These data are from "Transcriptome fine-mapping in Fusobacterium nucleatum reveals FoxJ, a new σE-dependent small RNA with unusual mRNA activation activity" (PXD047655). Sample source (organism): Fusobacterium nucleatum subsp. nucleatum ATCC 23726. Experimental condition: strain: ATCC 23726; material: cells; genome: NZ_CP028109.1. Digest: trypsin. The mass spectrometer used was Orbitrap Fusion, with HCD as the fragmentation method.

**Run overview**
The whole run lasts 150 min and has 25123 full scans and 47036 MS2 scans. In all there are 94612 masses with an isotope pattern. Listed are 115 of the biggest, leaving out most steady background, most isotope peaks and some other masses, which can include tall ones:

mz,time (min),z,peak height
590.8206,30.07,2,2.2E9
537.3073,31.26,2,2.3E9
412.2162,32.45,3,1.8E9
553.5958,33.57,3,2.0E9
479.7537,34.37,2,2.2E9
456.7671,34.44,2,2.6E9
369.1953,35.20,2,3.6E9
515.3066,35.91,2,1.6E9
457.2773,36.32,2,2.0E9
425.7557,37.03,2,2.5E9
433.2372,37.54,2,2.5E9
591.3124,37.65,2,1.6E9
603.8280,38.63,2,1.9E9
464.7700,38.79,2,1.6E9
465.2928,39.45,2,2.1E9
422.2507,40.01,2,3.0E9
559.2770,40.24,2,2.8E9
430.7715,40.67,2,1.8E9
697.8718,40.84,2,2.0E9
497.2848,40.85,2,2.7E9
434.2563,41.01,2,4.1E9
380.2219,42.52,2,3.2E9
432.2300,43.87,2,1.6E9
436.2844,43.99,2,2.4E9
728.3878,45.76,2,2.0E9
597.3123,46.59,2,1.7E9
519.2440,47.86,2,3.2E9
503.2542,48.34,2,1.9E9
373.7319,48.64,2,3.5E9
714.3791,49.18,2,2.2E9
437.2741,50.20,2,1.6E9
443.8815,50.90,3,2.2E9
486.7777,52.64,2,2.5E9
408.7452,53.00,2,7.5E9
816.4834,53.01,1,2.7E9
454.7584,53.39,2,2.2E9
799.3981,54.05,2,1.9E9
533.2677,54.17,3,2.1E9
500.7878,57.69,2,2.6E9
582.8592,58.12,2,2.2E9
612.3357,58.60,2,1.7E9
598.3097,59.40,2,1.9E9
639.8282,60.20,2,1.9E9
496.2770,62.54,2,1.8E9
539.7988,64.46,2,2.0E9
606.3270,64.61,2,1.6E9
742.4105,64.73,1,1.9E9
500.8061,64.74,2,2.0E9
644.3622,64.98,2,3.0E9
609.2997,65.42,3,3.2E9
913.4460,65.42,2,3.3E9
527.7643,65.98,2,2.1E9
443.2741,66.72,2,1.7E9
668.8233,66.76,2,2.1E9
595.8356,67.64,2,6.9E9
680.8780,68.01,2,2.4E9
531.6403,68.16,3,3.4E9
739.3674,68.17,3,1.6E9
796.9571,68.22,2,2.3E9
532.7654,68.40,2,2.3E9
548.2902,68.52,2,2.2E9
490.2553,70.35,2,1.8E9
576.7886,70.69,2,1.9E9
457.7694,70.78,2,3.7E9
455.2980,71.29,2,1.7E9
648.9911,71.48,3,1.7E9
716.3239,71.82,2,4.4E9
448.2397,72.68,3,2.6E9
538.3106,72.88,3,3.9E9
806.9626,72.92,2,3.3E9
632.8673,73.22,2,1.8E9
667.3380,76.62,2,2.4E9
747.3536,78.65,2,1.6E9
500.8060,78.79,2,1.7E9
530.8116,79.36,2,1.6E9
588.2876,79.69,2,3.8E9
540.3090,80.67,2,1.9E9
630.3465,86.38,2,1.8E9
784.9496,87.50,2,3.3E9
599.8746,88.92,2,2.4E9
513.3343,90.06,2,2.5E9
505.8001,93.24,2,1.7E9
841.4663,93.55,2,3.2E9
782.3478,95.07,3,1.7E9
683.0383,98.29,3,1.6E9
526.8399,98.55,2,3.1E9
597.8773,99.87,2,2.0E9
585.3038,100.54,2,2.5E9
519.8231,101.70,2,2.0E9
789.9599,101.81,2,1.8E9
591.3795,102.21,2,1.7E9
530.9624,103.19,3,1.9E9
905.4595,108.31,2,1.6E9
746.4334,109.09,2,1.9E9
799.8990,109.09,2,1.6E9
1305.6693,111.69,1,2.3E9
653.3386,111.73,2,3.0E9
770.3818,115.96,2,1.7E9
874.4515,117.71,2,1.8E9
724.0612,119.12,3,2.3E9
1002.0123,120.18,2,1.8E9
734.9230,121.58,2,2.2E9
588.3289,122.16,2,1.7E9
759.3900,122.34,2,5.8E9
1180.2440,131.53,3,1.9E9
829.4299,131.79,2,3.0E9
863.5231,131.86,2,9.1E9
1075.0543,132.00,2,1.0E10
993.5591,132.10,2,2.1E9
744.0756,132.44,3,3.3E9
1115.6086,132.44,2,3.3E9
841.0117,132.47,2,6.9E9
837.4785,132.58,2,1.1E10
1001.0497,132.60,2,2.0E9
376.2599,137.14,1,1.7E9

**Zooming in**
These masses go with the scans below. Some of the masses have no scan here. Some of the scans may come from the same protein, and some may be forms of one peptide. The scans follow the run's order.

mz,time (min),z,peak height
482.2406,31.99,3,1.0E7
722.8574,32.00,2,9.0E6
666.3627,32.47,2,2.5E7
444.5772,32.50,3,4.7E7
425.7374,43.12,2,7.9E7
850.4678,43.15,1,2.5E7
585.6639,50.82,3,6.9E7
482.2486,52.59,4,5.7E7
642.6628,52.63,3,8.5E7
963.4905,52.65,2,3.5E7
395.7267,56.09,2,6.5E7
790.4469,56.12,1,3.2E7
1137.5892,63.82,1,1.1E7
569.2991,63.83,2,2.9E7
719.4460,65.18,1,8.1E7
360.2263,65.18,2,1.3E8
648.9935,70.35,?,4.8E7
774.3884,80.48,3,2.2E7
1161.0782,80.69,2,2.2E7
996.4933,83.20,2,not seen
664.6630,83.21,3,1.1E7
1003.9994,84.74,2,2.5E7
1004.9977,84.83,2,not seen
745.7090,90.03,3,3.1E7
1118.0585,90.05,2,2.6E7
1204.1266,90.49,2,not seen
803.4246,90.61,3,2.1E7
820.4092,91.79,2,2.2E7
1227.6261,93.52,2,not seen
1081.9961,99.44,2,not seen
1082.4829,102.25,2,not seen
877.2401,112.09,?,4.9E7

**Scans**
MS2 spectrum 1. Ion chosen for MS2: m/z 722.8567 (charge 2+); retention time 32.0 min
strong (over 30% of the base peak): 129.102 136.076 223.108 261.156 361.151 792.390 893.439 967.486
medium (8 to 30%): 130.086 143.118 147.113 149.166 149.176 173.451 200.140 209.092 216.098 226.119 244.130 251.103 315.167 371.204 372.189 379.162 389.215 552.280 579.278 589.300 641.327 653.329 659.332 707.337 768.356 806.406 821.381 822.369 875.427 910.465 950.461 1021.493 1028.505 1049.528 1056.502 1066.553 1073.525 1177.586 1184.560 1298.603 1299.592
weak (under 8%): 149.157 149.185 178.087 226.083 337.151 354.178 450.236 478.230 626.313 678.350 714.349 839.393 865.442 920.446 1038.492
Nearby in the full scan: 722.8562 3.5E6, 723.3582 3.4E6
First choice: YSQVGK[Methyl]DTYQNK
Confidence: 90%
Peaks accounted for: 136.08 (imm Y), 129.10 (y1-H2O), 261.16 (y2), 967.49 (y8), 361.15 (b3-H2O), 223.11 (a2), 792.39 (b7), 893.44 (b8), 147.11 (y1), 1056.50 (b9), 372.19 (y3-NH3), 1184.56 (b10), 244.13 (y2-NH3), 653.33 (y5), 1066.55 (y9), 379.16 (b3), 641.33 (y11++), 216.10 (int. SQ), 130.09 (y1-NH3), 950.46 (y8-NH3), 200.14 (int. GK[Methyl]), 1049.53 (y9-NH3), 371.20 (y3-H2O), 315.17 (int. SQV), 251.10 (b2), 875.43 (b8-H2O), 1028.51 (a9), 910.47 (y7), 589.30 (y10-NH3++), 1177.59 (y10-NH3), 1298.60 (b11), 389.22 (y3), 768.36 (y6), 552.28 (y4), 865.44 (a8), 714.35 (prec-NH3++), 450.24 (a4), 478.23 (b4), 1038.49 (b9-H2O)

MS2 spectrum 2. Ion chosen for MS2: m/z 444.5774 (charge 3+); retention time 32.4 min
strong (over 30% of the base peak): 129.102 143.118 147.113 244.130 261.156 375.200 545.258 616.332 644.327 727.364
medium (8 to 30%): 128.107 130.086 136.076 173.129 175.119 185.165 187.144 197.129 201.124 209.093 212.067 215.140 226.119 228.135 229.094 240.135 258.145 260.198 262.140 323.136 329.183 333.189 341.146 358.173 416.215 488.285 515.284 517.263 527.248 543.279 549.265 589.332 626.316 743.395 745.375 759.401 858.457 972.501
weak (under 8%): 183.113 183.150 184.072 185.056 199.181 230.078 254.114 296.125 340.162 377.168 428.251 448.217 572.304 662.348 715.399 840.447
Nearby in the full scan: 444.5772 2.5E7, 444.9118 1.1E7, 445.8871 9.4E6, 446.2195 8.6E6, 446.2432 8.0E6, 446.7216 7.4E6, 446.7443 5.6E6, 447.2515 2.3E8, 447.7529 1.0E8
First choice: VTDK[Methyl]GEVTINNK
Confidence: 75%
Could also be: VTD[Methyl]KGEVTINNK (10%)
Positional isomers that this scan does not fully resolve.
Peaks accounted for, taking the likeliest candidate: 644.33 (b6), 129.10 (y1-H2O), 375.20 (y3), 261.16 (y2), 147.11 (y1), 616.33 (a6), 244.13 (y2-NH3), 130.09 (y1-NH3), 358.17 (y3-NH3), 488.29 (y4), 173.13 (a2), 589.33 (y5), 626.32 (b6-H2O), 515.28 (b5), 416.22 (int. TDK[Methyl]G), 329.18 (int. K[Methyl]GE), 201.12 (b2), 258.15 (b5++), 743.40 (b7), 715.40 (a7), 183.11 (b2-H2O), 572.30 (y5-NH3), 428.25 (int. K[Methyl]GEV)

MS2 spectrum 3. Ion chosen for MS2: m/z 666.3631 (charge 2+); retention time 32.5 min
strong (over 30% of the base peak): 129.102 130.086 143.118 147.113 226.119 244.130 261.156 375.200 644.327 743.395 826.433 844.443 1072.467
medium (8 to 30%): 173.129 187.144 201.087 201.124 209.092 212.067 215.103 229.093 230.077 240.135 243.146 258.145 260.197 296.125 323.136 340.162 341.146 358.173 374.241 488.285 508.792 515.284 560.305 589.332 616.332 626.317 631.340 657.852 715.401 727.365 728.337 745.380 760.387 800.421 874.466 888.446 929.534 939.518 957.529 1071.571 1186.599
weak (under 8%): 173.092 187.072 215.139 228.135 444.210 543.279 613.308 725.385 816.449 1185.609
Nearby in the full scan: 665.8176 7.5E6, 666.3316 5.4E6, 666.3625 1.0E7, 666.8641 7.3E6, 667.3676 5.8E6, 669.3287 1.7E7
First choice: VTDK[Methyl]GEVTINNK
Confidence: 90%
Peaks accounted for: 129.10 (y1-H2O), 644.33 (b6), 743.40 (b7), 261.16 (y2), 826.43 (b8-H2O), 844.44 (b8), 147.11 (y1), 375.20 (y3), 244.13 (y2-NH3), 130.09 (y1-NH3), 358.17 (y3-NH3), 1071.57 (b10), 957.53 (b9), 715.40 (a7), 657.85 (prec-NH3++), 515.28 (b5), 939.52 (b9-H2O), 258.15 (int. DK[Methyl]), 616.33 (a6), 626.32 (b6-H2O), 229.09 (int. NN), 874.47 (y8), 800.42 (y7-NH3), 929.53 (a9), 508.79 (y9++), 589.33 (y5), 173.13 (a2), 201.12 (b2), 488.29 (y4), 187.14 (int. TI-CO), 243.15 (y2-H2O), 228.14 (int. IN), 816.45 (a8), 725.39 (b7-H2O), 444.21 (int. DK[Methyl]GE), 187.07 (int. GE), 215.14 (int. TI), 1185.61 (b11)

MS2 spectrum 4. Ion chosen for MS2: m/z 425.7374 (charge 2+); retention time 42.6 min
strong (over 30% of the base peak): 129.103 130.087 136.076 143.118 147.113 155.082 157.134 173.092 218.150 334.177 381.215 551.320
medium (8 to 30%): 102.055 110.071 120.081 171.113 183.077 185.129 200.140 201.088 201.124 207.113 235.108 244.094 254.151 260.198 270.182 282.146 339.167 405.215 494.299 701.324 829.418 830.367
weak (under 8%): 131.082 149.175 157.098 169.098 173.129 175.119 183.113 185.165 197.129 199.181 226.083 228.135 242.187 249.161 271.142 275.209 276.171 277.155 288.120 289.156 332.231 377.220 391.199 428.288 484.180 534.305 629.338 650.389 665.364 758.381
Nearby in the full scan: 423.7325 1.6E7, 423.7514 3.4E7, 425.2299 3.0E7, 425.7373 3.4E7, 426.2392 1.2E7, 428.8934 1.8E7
First choice: EAVGIYAK
Confidence: 99%
Peaks accounted for: 147.11 (y1), 129.10 (y1-H2O), 136.08 (imm Y), 218.15 (y2), 381.22 (y3), 130.09 (y1-NH3), 173.09 (a2), 551.32 (y5), 334.18 (int. GIY), 143.12 (int. AV-CO), 201.09 (b2), 183.08 (b2-H2O), 282.15 (b3-H2O), 102.06 (a1), 200.14 (y2-H2O), 207.11 (int. YA-CO), 171.11 (int. AV), 235.11 (int. YA), 339.17 (b4-H2O), 494.30 (y4), 201.12 (y2-NH3), 270.18 (int. VGI), 405.22 (int. GIYA), 650.39 (y6), 228.14 (int. AVG), 249.16 (int. IY-CO), 277.16 (int. IY), 157.10 (int. VG)

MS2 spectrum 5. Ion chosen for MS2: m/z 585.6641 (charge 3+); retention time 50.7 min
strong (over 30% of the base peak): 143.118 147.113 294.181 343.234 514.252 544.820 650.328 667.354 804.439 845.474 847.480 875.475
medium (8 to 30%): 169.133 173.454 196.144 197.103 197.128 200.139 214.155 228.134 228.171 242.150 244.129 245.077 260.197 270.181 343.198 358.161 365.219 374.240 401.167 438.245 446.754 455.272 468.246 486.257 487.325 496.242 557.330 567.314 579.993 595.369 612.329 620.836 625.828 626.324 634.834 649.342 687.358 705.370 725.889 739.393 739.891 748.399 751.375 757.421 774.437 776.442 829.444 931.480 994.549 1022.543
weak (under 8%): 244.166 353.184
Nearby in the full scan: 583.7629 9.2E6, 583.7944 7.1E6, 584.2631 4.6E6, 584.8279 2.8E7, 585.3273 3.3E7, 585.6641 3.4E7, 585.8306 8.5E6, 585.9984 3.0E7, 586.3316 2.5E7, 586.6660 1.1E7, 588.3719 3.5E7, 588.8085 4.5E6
First choice: QIGRPDTK[Methyl]ASAELGGIK
Confidence: 90%
Peaks accounted for: 667.35 (b6), 147.11 (y1), 544.82 (y11++), 650.33 (b6-NH3), 845.47 (y9), 214.16 (a2), 739.89 (b15-NH3++), 634.83 (b12++), 626.32 (b12-NH3++), 774.44 (y8), 374.24 (y4), 579.99 (prec-NH3+++), 748.40 (b15++), 649.34 (b6-H2O), 757.42 (y15++), 438.25 (b4-NH3), 446.75 (b8-H2O++), 487.33 (y5), 260.20 (y2), 739.39 (b15-H2O++), 242.15 (b2), 751.38 (b7-NH3), 455.27 (b4), 625.83 (b12-H2O++), 228.13 (int. LGG), 244.17 (y5++)

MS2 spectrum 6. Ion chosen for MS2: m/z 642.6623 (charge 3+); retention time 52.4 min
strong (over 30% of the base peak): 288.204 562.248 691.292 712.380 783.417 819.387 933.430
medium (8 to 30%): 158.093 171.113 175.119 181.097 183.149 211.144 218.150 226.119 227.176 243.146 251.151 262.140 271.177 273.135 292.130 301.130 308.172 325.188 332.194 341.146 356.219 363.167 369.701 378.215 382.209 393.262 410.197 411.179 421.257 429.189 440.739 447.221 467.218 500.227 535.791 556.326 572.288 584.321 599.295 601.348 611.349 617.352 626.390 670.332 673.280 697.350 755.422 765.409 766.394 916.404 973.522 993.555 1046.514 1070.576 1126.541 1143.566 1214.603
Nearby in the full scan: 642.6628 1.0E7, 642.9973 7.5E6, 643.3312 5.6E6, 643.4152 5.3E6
First choice: LGLHYQAPLNKEDDNAK
Confidence: 99%
Peaks accounted for: 783.42 (b7), 691.29 (y6), 933.43 (y8), 819.39 (y7), 562.25 (y5), 712.38 (b6), 421.26 (b4), 1143.57 (y10), 393.26 (a4), 447.22 (y4), 500.23 (int. HYQA), 301.13 (int. HY), 332.19 (y3), 292.13 (int. YQ), 584.32 (b5), 556.33 (a5), 572.29 (y10++), 916.40 (y8-NH3), 218.15 (y2), 673.28 (y6-H2O), 599.30 (y11-NH3++), 183.15 (int. PL-CO), 308.17 (int. GLH), 755.42 (a7), 273.14 (int. HY-CO), 1046.51 (y9), 993.56 (b9), 171.11 (b2), 467.22 (y8++), 325.19 (int. PLN), 766.39 (b7-NH3), 429.19 (int. HYQ), 251.15 (int. LH), 1214.60 (y11), 697.35 (int. PLNKED), 363.17 (int. YQA), 1126.54 (y10-NH3), 765.41 (b7-H2O), 211.14 (int. PL), 243.15 (int. NK), 410.20 (y7++), 440.74 (b8++)

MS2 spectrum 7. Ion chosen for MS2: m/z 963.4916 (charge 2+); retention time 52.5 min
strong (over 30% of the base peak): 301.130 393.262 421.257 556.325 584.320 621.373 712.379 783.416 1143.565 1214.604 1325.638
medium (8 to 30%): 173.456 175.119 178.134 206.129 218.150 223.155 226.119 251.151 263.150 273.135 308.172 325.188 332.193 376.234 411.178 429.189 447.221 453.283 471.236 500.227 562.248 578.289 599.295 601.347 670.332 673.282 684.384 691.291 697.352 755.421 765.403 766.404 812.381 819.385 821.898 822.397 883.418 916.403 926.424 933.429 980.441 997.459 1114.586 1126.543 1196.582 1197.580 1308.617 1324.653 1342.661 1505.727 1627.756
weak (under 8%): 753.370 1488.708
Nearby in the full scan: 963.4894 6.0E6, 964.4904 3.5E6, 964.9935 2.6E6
The same neutral mass as scan 6, in a different charge state and at about the same time. Recurring here: that scan's y3, y4, y5, y6, y7, y8, y10 and y11.
First choice: LGLHYQAPLNKEDDNAK
Confidence: 99%
Peaks accounted for: 1143.57 (y10), 421.26 (b4), 393.26 (a4), 783.42 (b7), 556.33 (a5), 712.38 (b6), 584.32 (b5), 1214.60 (y11), 301.13 (int. HY), 1325.64 (y12-NH3), 1505.73 (y13), 447.22 (y4), 691.29 (y6), 332.19 (y3), 562.25 (y5), 1126.54 (y10-NH3), 308.17 (int. GLH), 273.14 (int. HY-CO), 755.42 (a7), 933.43 (y8), 822.40 (y14++ isotope), 251.15 (int. LH), 819.39 (y7), 500.23 (int. HYQA), 218.15 (y2), 1197.58 (y11-NH3), 429.19 (int. HYQ), 821.90 (y14++), 599.30 (y11-NH3++), 453.28 (int. PLNK), 471.24 (int. GLHY), 325.19 (int. PLN), 697.35 (int. PLNKED), 223.16 (int. LH-CO), 684.38 (a6), 1342.66 (y12), 765.40 (b7-H2O), 1324.65 (y12-H2O), 673.28 (y6-H2O), 916.40 (y8-NH3), 1488.71 (y13-NH3), 753.37 (y13++)

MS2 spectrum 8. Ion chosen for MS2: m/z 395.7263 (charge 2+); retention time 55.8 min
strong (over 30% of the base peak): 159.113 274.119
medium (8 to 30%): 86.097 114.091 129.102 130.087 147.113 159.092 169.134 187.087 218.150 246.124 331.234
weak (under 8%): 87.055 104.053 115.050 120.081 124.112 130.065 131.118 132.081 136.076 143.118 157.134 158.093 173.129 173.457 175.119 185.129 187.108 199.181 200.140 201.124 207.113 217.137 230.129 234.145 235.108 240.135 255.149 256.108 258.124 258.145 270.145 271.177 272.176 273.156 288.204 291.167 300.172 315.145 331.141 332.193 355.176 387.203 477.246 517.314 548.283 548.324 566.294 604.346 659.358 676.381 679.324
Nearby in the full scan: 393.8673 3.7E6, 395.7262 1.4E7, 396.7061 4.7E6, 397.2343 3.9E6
First choice: SVSWIAK
Confidence: 99%
Peaks accounted for: 159.11 (a2), 274.12 (int. SW), 86.10 (imm L/I), 246.12 (int. SW-CO), 218.15 (y2), 147.11 (y1), 129.10 (y1-H2O), 331.23 (y3), 159.09 (imm W), 130.09 (y1-NH3), 187.11 (b2), 604.35 (y5), 387.20 (int. SWI), 200.14 (y2-H2O), 272.18 (int. WI-CO), 517.31 (y4), 201.12 (y2-NH3), 157.13 (int. IA-CO), 185.13 (int. IA), 256.11 (int. SW-H2O), 300.17 (int. WI)
Further peaks fit a co-eluting peptide: LMAWGSK, 2+, precursor 396.71. Ions: 234.15 (y2), 291.17 (y3), 477.25 (y4), 548.28 (y5), 679.32 (y6)

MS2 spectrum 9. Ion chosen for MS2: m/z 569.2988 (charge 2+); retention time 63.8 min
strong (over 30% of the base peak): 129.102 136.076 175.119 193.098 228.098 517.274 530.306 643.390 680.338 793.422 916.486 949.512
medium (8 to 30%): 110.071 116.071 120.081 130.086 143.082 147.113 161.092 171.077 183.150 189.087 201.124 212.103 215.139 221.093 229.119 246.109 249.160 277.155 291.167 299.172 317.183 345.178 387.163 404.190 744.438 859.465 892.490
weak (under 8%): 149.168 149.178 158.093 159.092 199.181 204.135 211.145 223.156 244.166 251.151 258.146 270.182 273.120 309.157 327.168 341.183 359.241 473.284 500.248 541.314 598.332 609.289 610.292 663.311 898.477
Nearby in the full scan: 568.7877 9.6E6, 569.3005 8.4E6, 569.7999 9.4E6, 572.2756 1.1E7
First choice: STGVLYLNDR
Confidence: 99%
Peaks accounted for: 793.42 (y6), 136.08 (imm Y), 680.34 (y5), 228.10 (b3-H2O), 175.12 (y1), 949.51 (y8), 517.27 (y4), 171.08 (b2-H2O), 317.18 (a4), 246.11 (b3), 189.09 (b2), 161.09 (a2), 404.19 (y3), 387.16 (y3-NH3), 249.16 (int. LY-CO), 277.16 (int. LY), 345.18 (b4), 892.49 (y7), 270.18 (int. GVL), 258.15 (int. TGV), 663.31 (y5-NH3), 500.25 (y4-NH3), 327.17 (b4-H2O), 158.09 (y1-NH3), 273.12 (y2-NH3)

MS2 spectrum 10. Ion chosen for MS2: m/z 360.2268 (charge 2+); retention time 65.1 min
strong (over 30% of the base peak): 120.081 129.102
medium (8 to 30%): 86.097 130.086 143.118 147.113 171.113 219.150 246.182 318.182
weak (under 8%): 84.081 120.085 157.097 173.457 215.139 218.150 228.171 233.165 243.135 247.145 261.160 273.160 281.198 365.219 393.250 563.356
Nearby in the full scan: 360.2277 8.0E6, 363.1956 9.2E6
First choice: GVGLFVK
Confidence: 95%
Peaks accounted for: 129.10 (a2), 120.08 (imm F), 147.11 (y1), 86.10 (imm L/I), 318.18 (int. GLF), 130.09 (y1-NH3), 246.18 (y2), 143.12 (int. GL-CO), 219.15 (int. FV-CO), 171.11 (int. GL), 84.08 (imm K-NH3), 157.10 (b2), 393.25 (y3), 563.36 (y5), 233.17 (int. LF-CO), 261.16 (int. LF), 228.17 (y2-H2O), 247.15 (int. FV)

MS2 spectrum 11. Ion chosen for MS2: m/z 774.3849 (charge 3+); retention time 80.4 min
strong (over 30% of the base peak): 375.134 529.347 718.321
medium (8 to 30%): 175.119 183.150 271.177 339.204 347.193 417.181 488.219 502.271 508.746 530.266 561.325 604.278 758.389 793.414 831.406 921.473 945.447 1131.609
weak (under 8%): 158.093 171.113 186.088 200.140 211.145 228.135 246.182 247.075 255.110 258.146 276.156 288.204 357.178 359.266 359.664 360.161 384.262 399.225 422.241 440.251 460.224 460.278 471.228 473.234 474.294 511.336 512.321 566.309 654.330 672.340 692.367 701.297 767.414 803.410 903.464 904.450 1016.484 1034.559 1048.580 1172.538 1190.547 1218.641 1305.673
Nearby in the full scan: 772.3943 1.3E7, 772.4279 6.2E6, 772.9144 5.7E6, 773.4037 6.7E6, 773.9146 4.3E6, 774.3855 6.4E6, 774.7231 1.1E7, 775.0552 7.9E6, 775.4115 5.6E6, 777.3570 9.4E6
First choice: none found

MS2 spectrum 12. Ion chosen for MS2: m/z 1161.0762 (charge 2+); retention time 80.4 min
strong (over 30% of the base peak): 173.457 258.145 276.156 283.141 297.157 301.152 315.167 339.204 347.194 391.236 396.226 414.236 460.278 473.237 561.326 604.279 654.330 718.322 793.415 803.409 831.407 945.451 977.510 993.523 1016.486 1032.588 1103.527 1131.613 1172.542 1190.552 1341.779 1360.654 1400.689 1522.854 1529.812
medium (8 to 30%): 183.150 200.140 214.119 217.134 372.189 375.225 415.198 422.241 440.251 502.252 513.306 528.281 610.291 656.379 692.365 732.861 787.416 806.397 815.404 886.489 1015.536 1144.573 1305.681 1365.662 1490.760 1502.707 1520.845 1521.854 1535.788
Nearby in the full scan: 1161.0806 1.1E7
First choice: unknown

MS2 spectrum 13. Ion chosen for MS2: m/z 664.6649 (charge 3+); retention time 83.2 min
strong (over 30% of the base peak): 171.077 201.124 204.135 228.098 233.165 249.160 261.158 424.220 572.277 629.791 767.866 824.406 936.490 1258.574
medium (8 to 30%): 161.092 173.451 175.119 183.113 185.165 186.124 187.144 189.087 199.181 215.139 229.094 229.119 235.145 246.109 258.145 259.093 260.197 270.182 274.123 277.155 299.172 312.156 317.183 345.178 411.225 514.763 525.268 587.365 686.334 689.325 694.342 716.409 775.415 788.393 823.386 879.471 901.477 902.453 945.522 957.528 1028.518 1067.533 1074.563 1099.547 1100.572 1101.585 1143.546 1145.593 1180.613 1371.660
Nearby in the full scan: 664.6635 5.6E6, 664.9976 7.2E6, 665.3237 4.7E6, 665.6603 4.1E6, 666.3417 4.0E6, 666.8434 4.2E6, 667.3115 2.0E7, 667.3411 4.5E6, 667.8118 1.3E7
Relative to scan 9, this peptide measures about 854.39 Da heavier. Recurring here: scan 9's b2, b3 and b4. Moved by the same mass: that scan's y3 to 1258.57 (y11 here), y4 to 1371.66 (y12 here).
First choice: STGVLYLN[Deamidated]DREAFTYGGK
Confidence: 99%
Peaks accounted for: 261.16 (y3), 572.28 (y10++), 228.10 (b3-H2O), 1258.57 (y11), 249.16 (int. LY-CO), 824.41 (y14++), 629.79 (y11++), 201.12 (int. LN[Deamidated]-CO), 204.14 (y2), 767.87 (y13++), 424.22 (y4), 171.08 (b2-H2O), 161.09 (a2), 317.18 (a4), 189.09 (b2), 1371.66 (y12), 246.11 (b3), 686.33 (y12++), 1143.55 (y10), 270.18 (int. GVL), 277.16 (int. LY), 902.45 (y16++), 525.27 (y5), 514.76 (y9++), 186.12 (y2-H2O), 345.18 (b4), 229.12 (int. LN[Deamidated]), 1028.52 (y9), 258.15 (int. TGV)

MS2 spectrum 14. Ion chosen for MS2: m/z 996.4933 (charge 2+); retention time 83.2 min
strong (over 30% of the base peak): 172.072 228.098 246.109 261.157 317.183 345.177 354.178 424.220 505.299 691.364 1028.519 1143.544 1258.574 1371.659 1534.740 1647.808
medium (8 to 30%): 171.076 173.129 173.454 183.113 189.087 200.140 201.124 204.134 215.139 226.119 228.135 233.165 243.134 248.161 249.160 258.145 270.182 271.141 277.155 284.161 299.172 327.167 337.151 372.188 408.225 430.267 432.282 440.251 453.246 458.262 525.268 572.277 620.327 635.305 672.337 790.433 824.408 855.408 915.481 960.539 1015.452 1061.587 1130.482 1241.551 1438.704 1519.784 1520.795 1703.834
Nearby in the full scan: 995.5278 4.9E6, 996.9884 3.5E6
The same neutral mass as scan 13, at another charge and at about the same time. The peaks in common include scan 13's y4, y5, y9, y10, y10++, y11, y12 and y14++.
First choice: STGVLYLN[Deamidated]DREAFTYGGK
Confidence: 99%
Peaks accounted for: 1143.54 (y10), 228.10 (b3-H2O), 1258.57 (y11), 261.16 (y3), 317.18 (a4), 345.18 (b4), 246.11 (b3), 1371.66 (y12), 424.22 (y4), 1647.81 (y14), 1028.52 (y9), 204.13 (y2), 327.17 (b4-H2O), 525.27 (y5), 430.27 (a5), 458.26 (b5), 440.25 (b5-H2O), 189.09 (b2), 249.16 (int. LY-CO), 171.08 (b2-H2O), 572.28 (y10++), 258.15 (int. TGV), 1241.55 (y11-NH3), 270.18 (int. GVL), 277.16 (int. LY), 672.34 (y6), 824.41 (y14++)

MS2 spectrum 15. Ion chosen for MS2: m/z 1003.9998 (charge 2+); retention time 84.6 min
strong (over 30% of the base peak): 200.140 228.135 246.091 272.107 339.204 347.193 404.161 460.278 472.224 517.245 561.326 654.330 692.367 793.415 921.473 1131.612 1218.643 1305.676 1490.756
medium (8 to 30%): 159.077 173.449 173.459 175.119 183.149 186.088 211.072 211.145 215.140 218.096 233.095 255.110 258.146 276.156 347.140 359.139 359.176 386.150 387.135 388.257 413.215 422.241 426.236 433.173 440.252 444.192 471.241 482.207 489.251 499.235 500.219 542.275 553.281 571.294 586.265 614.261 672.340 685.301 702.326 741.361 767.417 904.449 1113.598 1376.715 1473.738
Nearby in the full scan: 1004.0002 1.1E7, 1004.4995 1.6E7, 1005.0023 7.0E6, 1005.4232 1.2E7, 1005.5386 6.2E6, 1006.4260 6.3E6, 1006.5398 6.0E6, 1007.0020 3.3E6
First choice: GTMNINASSPIQTMTIAEK
Confidence: 99%
Peaks accounted for: 1131.61 (y10), 246.09 (int. MN), 347.19 (y3), 339.20 (int. PIQ), 1305.68 (y12), 561.33 (y5), 793.42 (y7), 272.11 (b3-H2O), 1490.76 (y14), 1218.64 (y11), 517.25 (b5), 404.16 (b4), 692.37 (y6), 200.14 (int. NI-CO), 921.47 (y8), 228.14 (int. NI), 460.28 (y4), 1376.72 (y13), 440.25 (int. PIQT), 386.15 (b4-H2O), 258.15 (y2-H2O), 500.22 (b5-NH3), 672.34 (int. PIQTMT), 276.16 (y2), 489.25 (a5), 387.14 (b4-NH3), 426.24 (int. SPIQ), 685.30 (b7-NH3), 183.15 (int. PI-CO), 614.26 (b6-NH3), 904.45 (y8-NH3), 347.14 (int. TMN), 186.09 (int. NA), 233.10 (int. TM), 413.22 (int. NINA), 1473.74 (y14-NH3), 218.10 (int. MN-CO), 499.24 (b5-H2O), 1113.60 (y10-H2O), 215.14 (int. TI), 159.08 (b2), 359.18 (int. MNI), 702.33 (b7), 211.15 (int. PI), 571.29 (int. PIQTM)

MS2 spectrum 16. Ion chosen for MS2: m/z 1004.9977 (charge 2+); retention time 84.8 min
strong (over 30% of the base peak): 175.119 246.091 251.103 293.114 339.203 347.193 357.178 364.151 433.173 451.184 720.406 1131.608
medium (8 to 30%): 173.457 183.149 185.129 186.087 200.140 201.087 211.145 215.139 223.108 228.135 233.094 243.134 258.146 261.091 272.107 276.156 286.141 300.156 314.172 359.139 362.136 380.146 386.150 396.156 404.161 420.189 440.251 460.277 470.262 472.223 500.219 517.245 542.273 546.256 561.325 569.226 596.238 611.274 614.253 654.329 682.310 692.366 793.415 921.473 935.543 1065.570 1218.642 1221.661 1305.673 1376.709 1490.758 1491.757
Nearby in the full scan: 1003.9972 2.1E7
First choice: GTMNINASSPIQTMTIAEK as its M+2 isotope
Confidence: 95%
Could also be: GTMNIN[Deamidated]ASSPIQTMTIAEK as its M+1 isotope (5%)
A deamidated peptide is hard to tell from a heavier isotope of the unmodified one.
Peaks accounted for, taking the likeliest candidate: 1131.61 (y10), 347.19 (y3), 339.20 (int. PIQ), 561.33 (y5), 272.11 (b3-H2O), 793.42 (y7), 1305.67 (y12), 1491.76 (y14 isotope), 517.25 (b5), 440.25 (int. PIQT), 1218.64 (y11), 1490.76 (y14), 404.16 (b4), 314.17 (int. IAE), 692.37 (y6), 460.28 (y4), 921.47 (y8), 386.15 (b4-H2O), 258.15 (y2-H2O), 276.16 (y2), 500.22 (b5-NH3), 1376.71 (y13)

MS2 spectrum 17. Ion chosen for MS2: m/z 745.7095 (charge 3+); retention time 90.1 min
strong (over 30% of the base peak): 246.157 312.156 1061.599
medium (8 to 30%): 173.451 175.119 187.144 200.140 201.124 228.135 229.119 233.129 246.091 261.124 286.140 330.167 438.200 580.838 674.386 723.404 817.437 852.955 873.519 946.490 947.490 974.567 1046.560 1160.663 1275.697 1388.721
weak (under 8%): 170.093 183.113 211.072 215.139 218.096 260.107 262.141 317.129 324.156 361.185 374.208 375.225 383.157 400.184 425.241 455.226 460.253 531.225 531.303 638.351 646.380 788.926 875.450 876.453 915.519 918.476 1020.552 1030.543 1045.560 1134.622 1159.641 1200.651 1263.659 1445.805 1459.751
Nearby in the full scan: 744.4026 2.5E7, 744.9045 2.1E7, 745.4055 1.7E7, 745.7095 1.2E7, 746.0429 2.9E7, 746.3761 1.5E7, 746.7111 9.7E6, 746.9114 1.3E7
First choice: GDLNMAGMGLDVSTGK[Methyl]TIVDAR
Confidence: 90%
Peaks accounted for: 246.16 (y2), 1061.60 (y10), 817.44 (y16++), 201.12 (int. DL-CO), 852.96 (y17++), 723.40 (y14++), 1275.70 (y12), 229.12 (int. DL), 580.84 (y11++), 228.14 (int. LN), 286.14 (b3), 1160.66 (y11), 974.57 (y9), 246.09 (int. NM), 873.52 (y8), 187.14 (int. TI-CO), 674.39 (y6), 175.12 (y1), 200.14 (int. GK[Methyl]), 317.13 (int. NMA), 638.35 (y12++), 531.30 (y10++), 1445.81 (y14), 215.14 (int. TI), 788.93 (y15++), 400.18 (b4), 218.10 (int. NM-CO), 383.16 (b4-NH3), 918.48 (y18++), 361.19 (y3), 260.11 (int. MAG), 531.23 (b5), 460.25 (y4)

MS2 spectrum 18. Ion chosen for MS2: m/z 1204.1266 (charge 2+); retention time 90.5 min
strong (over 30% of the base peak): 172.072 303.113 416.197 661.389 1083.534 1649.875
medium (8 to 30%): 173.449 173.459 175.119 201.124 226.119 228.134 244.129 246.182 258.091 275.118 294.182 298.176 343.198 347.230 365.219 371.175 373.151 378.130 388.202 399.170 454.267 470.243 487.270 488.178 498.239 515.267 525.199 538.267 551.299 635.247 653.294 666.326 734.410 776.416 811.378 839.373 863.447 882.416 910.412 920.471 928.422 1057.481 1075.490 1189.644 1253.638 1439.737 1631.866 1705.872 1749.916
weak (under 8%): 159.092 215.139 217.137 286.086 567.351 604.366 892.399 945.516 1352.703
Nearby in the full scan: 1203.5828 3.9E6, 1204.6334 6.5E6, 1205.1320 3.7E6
First choice: GNMLVDKPLSVGIYGSN[Deamidated]GGSITVK
Confidence: 99%
Peaks accounted for: 303.11 (b3), 661.39 (y7), 416.20 (b4), 172.07 (b2), 1649.88 (y17), 1083.53 (y11), 1253.64 (y13), 347.23 (y3), 776.42 (y8), 920.47 (y10), 515.27 (b5), 244.13 (int. DK), 399.17 (b4-NH3), 1439.74 (y15), 388.20 (a4), 275.12 (a3), 498.24 (b5-NH3), 246.18 (y2), 201.12 (int. LS), 863.45 (y9), 487.27 (a5), 343.20 (int. VDK), 298.18 (int. PLS), 454.27 (int. DKPL), 215.14 (int. IT), 1352.70 (y14), 286.09 (b3-NH3), 567.35 (int. PLSVGI), 604.37 (y6)

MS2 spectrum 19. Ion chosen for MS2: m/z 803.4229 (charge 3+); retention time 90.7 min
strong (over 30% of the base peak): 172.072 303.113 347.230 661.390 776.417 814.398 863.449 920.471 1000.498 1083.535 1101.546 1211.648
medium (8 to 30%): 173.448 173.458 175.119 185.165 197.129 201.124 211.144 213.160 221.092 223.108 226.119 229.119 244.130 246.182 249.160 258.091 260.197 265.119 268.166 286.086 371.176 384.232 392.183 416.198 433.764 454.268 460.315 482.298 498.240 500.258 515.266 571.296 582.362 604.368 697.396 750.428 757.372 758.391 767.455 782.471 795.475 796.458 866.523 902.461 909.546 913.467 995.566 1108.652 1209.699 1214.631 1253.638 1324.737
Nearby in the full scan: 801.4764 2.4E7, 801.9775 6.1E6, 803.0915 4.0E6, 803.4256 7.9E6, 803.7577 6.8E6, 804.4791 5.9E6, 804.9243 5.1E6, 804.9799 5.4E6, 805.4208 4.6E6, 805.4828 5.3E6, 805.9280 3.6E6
First choice: GNMLVDKPLSVGIYGSN[Deamidated]GGSITVK as its M+1 isotope
Confidence: 90%
Peaks accounted for: 920.47 (y10), 1083.54 (y11), 303.11 (b3), 776.42 (y8), 661.39 (y7), 863.45 (y9), 172.07 (b2), 347.23 (y3), 1211.65 (b12), 416.20 (b4), 213.16 (int. LV), 515.27 (b5), 185.17 (int. LV-CO), 244.13 (int. DK), 758.39 (b7), 902.46 (b18++), 1253.64 (y13), 454.27 (int. DKPL), 460.32 (y4), 221.09 (int. YG), 246.18 (y2), 604.37 (y6), 498.24 (b5-NH3), 286.09 (b3-NH3), 1324.74 (b13), 201.12 (int. LS), 211.14 (int. PL)

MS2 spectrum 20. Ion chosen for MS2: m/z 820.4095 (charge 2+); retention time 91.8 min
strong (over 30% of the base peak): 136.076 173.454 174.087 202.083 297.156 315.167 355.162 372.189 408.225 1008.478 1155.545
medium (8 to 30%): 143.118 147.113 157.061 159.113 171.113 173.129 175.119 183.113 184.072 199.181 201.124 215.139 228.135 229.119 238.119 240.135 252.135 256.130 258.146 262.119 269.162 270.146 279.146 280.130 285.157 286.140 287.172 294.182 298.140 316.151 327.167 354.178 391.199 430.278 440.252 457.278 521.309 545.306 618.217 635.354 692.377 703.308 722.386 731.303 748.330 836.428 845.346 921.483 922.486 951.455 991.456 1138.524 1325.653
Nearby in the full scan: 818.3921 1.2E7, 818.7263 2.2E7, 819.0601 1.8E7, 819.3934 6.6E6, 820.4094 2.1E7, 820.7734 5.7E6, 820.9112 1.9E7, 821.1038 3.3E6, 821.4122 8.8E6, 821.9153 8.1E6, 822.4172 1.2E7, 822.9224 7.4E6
First choice: NSIGIFGDNSNINFK
Confidence: 99%
Peaks accounted for: 202.08 (b2), 1155.55 (y10), 315.17 (b3), 372.19 (b4), 1008.48 (y9), 408.23 (y3), 297.16 (b3-H2O), 174.09 (a2), 355.16 (b4-NH3), 1325.65 (y12), 836.43 (y7), 298.14 (b3-NH3), 147.11 (y1), 240.14 (int. SIG-H2O), 294.18 (y2), 201.12 (int. SI), 521.31 (y4), 184.07 (b2-H2O), 354.18 (b4-H2O), 258.15 (int. SIG), 228.14 (int. NI), 391.20 (y3-NH3), 635.35 (y5), 173.13 (int. SI-CO), 143.12 (int. IG-CO), 171.11 (int. IG), 1138.52 (y10-NH3), 183.11 (int. SI-H2O), 951.46 (y8), 722.39 (y6), 262.12 (int. NF), 287.17 (a3), 991.46 (y9-NH3)

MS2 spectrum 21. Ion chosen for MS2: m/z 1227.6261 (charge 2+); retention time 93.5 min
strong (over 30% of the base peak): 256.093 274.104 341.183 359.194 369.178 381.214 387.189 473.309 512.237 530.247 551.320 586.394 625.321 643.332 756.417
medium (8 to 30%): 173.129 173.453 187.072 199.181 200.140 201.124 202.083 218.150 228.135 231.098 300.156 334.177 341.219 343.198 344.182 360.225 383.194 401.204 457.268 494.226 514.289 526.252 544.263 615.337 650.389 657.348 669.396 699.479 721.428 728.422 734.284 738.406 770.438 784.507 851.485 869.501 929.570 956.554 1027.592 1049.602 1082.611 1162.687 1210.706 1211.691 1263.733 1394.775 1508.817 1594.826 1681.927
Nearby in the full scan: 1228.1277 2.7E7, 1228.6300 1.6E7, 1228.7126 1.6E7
Compared with scan 4, this peptide measures about 1603.78 Da heavier. Shared peaks include scan 4's y2, y3, y5 and y6.
First choice: ADSIINSNMNMTLGK[Methyl]EAVGIYAK
Confidence: 80%
Could also be: ADSIINSNMNMTLGKE[Methyl]AVGIYAK (10%)
Positional isomers that this scan does not fully resolve.
Peaks accounted for, taking the likeliest candidate: 274.10 (b3), 369.18 (b4-H2O), 381.21 (y3), 256.09 (b3-H2O), 387.19 (b4), 551.32 (y5), 359.19 (a4), 218.15 (y2), 1049.60 (y10), 228.14 (int. AVG), 187.07 (b2), 1263.73 (y12), 300.16 (int. EAV), 200.14 (y2-H2O), 721.43 (y7), 341.22 (int. IIN), 650.39 (y6), 201.12 (y2-NH3), 1162.69 (y11), 1508.82 (y14), 343.20 (int. K[Methyl]EA), 1394.78 (y13), 334.18 (int. GIY)

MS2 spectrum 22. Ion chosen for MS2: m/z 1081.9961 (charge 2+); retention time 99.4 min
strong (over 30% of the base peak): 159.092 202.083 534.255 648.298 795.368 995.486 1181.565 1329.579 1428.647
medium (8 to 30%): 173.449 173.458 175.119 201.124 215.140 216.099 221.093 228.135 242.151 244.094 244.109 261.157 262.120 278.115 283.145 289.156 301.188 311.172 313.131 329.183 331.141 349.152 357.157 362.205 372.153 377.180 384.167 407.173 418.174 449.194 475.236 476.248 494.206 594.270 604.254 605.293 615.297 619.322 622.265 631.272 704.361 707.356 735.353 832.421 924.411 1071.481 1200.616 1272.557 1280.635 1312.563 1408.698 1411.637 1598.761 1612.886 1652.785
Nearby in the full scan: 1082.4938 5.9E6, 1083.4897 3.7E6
First choice: YGWSAGIVGSNFEFNGDTNK
Confidence: 99%
Peaks accounted for: 159.09 (imm W), 202.08 (int. SN), 1329.58 (y12), 795.37 (y7), 648.30 (y6), 1428.65 (y13), 534.26 (y5), 349.15 (int. SNF), 362.21 (y3), 924.41 (y8), 216.10 (int. TN), 244.11 (int. GW), 261.16 (y2), 1071.48 (y9), 221.09 (b2), 262.12 (int. NF), 407.17 (b3), 494.21 (b4), 329.18 (int. SAGI), 242.15 (int. AGI), 622.27 (b6), 331.14 (int. GWS), 631.27 (y6-NH3), 707.36 (a7), 1598.76 (y15), 594.27 (a6), 313.13 (int. GWS-H2O), 735.35 (b7), 1272.56 (y11), 604.25 (b6-H2O), 1312.56 (y12-NH3)

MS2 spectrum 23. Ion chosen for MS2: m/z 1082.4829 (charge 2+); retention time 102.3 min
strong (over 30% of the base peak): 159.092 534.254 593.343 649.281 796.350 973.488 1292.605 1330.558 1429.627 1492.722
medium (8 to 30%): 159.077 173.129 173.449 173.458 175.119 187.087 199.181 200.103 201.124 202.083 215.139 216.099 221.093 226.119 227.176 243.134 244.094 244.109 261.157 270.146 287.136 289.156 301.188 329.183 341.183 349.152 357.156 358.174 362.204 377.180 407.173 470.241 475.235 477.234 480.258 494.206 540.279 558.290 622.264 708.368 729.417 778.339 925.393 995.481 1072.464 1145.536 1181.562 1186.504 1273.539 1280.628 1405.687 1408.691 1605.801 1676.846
Compared with scan 22, the neutral mass is about 0.97 Da heavier. The peaks in common include that scan's b2, b3, b4, b6, y2, y3 and y5. Moved by the same mass: that scan's y6 to 649.28, y7 to 796.35, y8 to 925.39, y9 to 1072.46, y11 to 1273.54.
First choice: YGWSAGIVGSNFEFN[Deamidated]GDTNK
Confidence: 99%
Peaks accounted for: 159.09 (imm W), 649.28 (y6), 534.25 (y5), 796.35 (y7), 1330.56 (y12), 1429.63 (y13), 925.39 (y8), 362.20 (y3), 202.08 (int. SN), 216.10 (int. TN), 261.16 (y2), 244.11 (int. GW), 1072.46 (y9), 407.17 (b3), 349.15 (int. SNF), 358.17 (int. VGSN), 221.09 (b2), 622.26 (b6), 1273.54 (y11), 477.23 (y4), 494.21 (b4), 329.18 (int. SAGI), 159.08 (int. SA), 778.34 (y7-H2O), 1186.50 (y10)

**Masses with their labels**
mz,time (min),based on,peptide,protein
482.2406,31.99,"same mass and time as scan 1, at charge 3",YSQVGK[Methyl]DTYQNK,Outer membrane autotransporter barrel domain protein (D5REK4)
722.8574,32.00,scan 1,YSQVGK[Methyl]DTYQNK,Outer membrane autotransporter barrel domain protein (D5REK4)
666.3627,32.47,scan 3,VTDK[Methyl]GEVTINNK,Outer membrane autotransporter barrel domain protein (D5REK4)
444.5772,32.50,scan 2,VTDK[Methyl]GEVTINNK (site uncertain),Outer membrane autotransporter barrel domain protein (D5REK4)
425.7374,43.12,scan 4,EAVGIYAK,Outer membrane autotransporter barrel domain protein (D5REK4)
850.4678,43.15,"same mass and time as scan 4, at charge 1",EAVGIYAK,Outer membrane autotransporter barrel domain protein (D5REK4)
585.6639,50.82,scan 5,QIGRPDTK[Methyl]ASAELGGIK,Outer membrane autotransporter barrel domain protein (D5REK4)
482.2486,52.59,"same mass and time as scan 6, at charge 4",LGLHYQAPLNKEDDNAK,Outer membrane autotransporter barrel domain protein (D5REK4)
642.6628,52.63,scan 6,LGLHYQAPLNKEDDNAK,Outer membrane autotransporter barrel domain protein (D5REK4)
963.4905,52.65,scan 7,LGLHYQAPLNKEDDNAK,Outer membrane autotransporter barrel domain protein (D5REK4)
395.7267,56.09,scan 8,SVSWIAK,Outer membrane autotransporter barrel domain protein (D5REK4)
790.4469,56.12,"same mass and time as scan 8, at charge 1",SVSWIAK,Outer membrane autotransporter barrel domain protein (D5REK4)
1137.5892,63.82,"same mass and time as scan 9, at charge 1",STGVLYLNDR,Outer membrane autotransporter barrel domain protein (D5REK4)
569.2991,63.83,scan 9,STGVLYLNDR,Outer membrane autotransporter barrel domain protein (D5REK4)
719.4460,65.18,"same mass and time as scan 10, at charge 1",GVGLFVK,Outer membrane autotransporter barrel domain protein (D5REK4)
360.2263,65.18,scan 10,GVGLFVK,Outer membrane autotransporter barrel domain protein (D5REK4)
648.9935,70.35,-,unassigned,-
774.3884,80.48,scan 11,unassigned,-
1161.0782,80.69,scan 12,unassigned,-
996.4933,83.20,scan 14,STGVLYLN[Deamidated]DREAFTYGGK,Outer membrane autotransporter barrel domain protein (D5REK4)
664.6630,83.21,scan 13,STGVLYLN[Deamidated]DREAFTYGGK,Outer membrane autotransporter barrel domain protein (D5REK4)
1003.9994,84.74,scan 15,GTMNINASSPIQTMTIAEK,Outer membrane autotransporter barrel domain protein (D5REK4)
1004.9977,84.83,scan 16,GTMNINASSPIQTMTIAEK as its M+2 isotope,Outer membrane autotransporter barrel domain protein (D5REK4)
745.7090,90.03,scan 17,GDLNMAGMGLDVSTGK[Methyl]TIVDAR,Outer membrane autotransporter barrel domain protein (D5REK4)
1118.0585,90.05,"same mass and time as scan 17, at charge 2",GDLNMAGMGLDVSTGK[Methyl]TIVDAR,Outer membrane autotransporter barrel domain protein (D5REK4)
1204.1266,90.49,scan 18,GNMLVDKPLSVGIYGSN[Deamidated]GGSITVK,Outer membrane autotransporter barrel domain protein (D5REK4)
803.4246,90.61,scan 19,GNMLVDKPLSVGIYGSN[Deamidated]GGSITVK as its M+1 isotope,Outer membrane autotransporter barrel domain protein (D5REK4)
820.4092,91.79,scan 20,NSIGIFGDNSNINFK,Outer membrane autotransporter barrel domain protein (D5REK4)
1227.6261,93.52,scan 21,ADSIINSNMNMTLGK[Methyl]EAVGIYAK (site uncertain),Outer membrane autotransporter barrel domain protein (D5REK4)
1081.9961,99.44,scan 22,YGWSAGIVGSNFEFNGDTNK,Outer membrane autotransporter barrel domain protein (D5REK4)
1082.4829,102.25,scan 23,YGWSAGIVGSNFEFN[Deamidated]GDTNK,Outer membrane autotransporter barrel domain protein (D5REK4)
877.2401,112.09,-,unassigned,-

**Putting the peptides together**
- Scans 1, 2, 3, 4, 5, 6, 7, 8, 9, 10, 13, 14, 15, 16, 17, 18, 19, 20, 21, 22 and 23: 15 peptides of Outer membrane autotransporter barrel domain protein (HMPREF0397_1639, D5REK4). These scans cover residues 2660-2666, 2741-2759, 2771-2793, 2823-2861, 2959-2987, 2998-3019, 3062-3068, 3202-3239, 3250-3266 and 3285-3296 of its 3461 residues.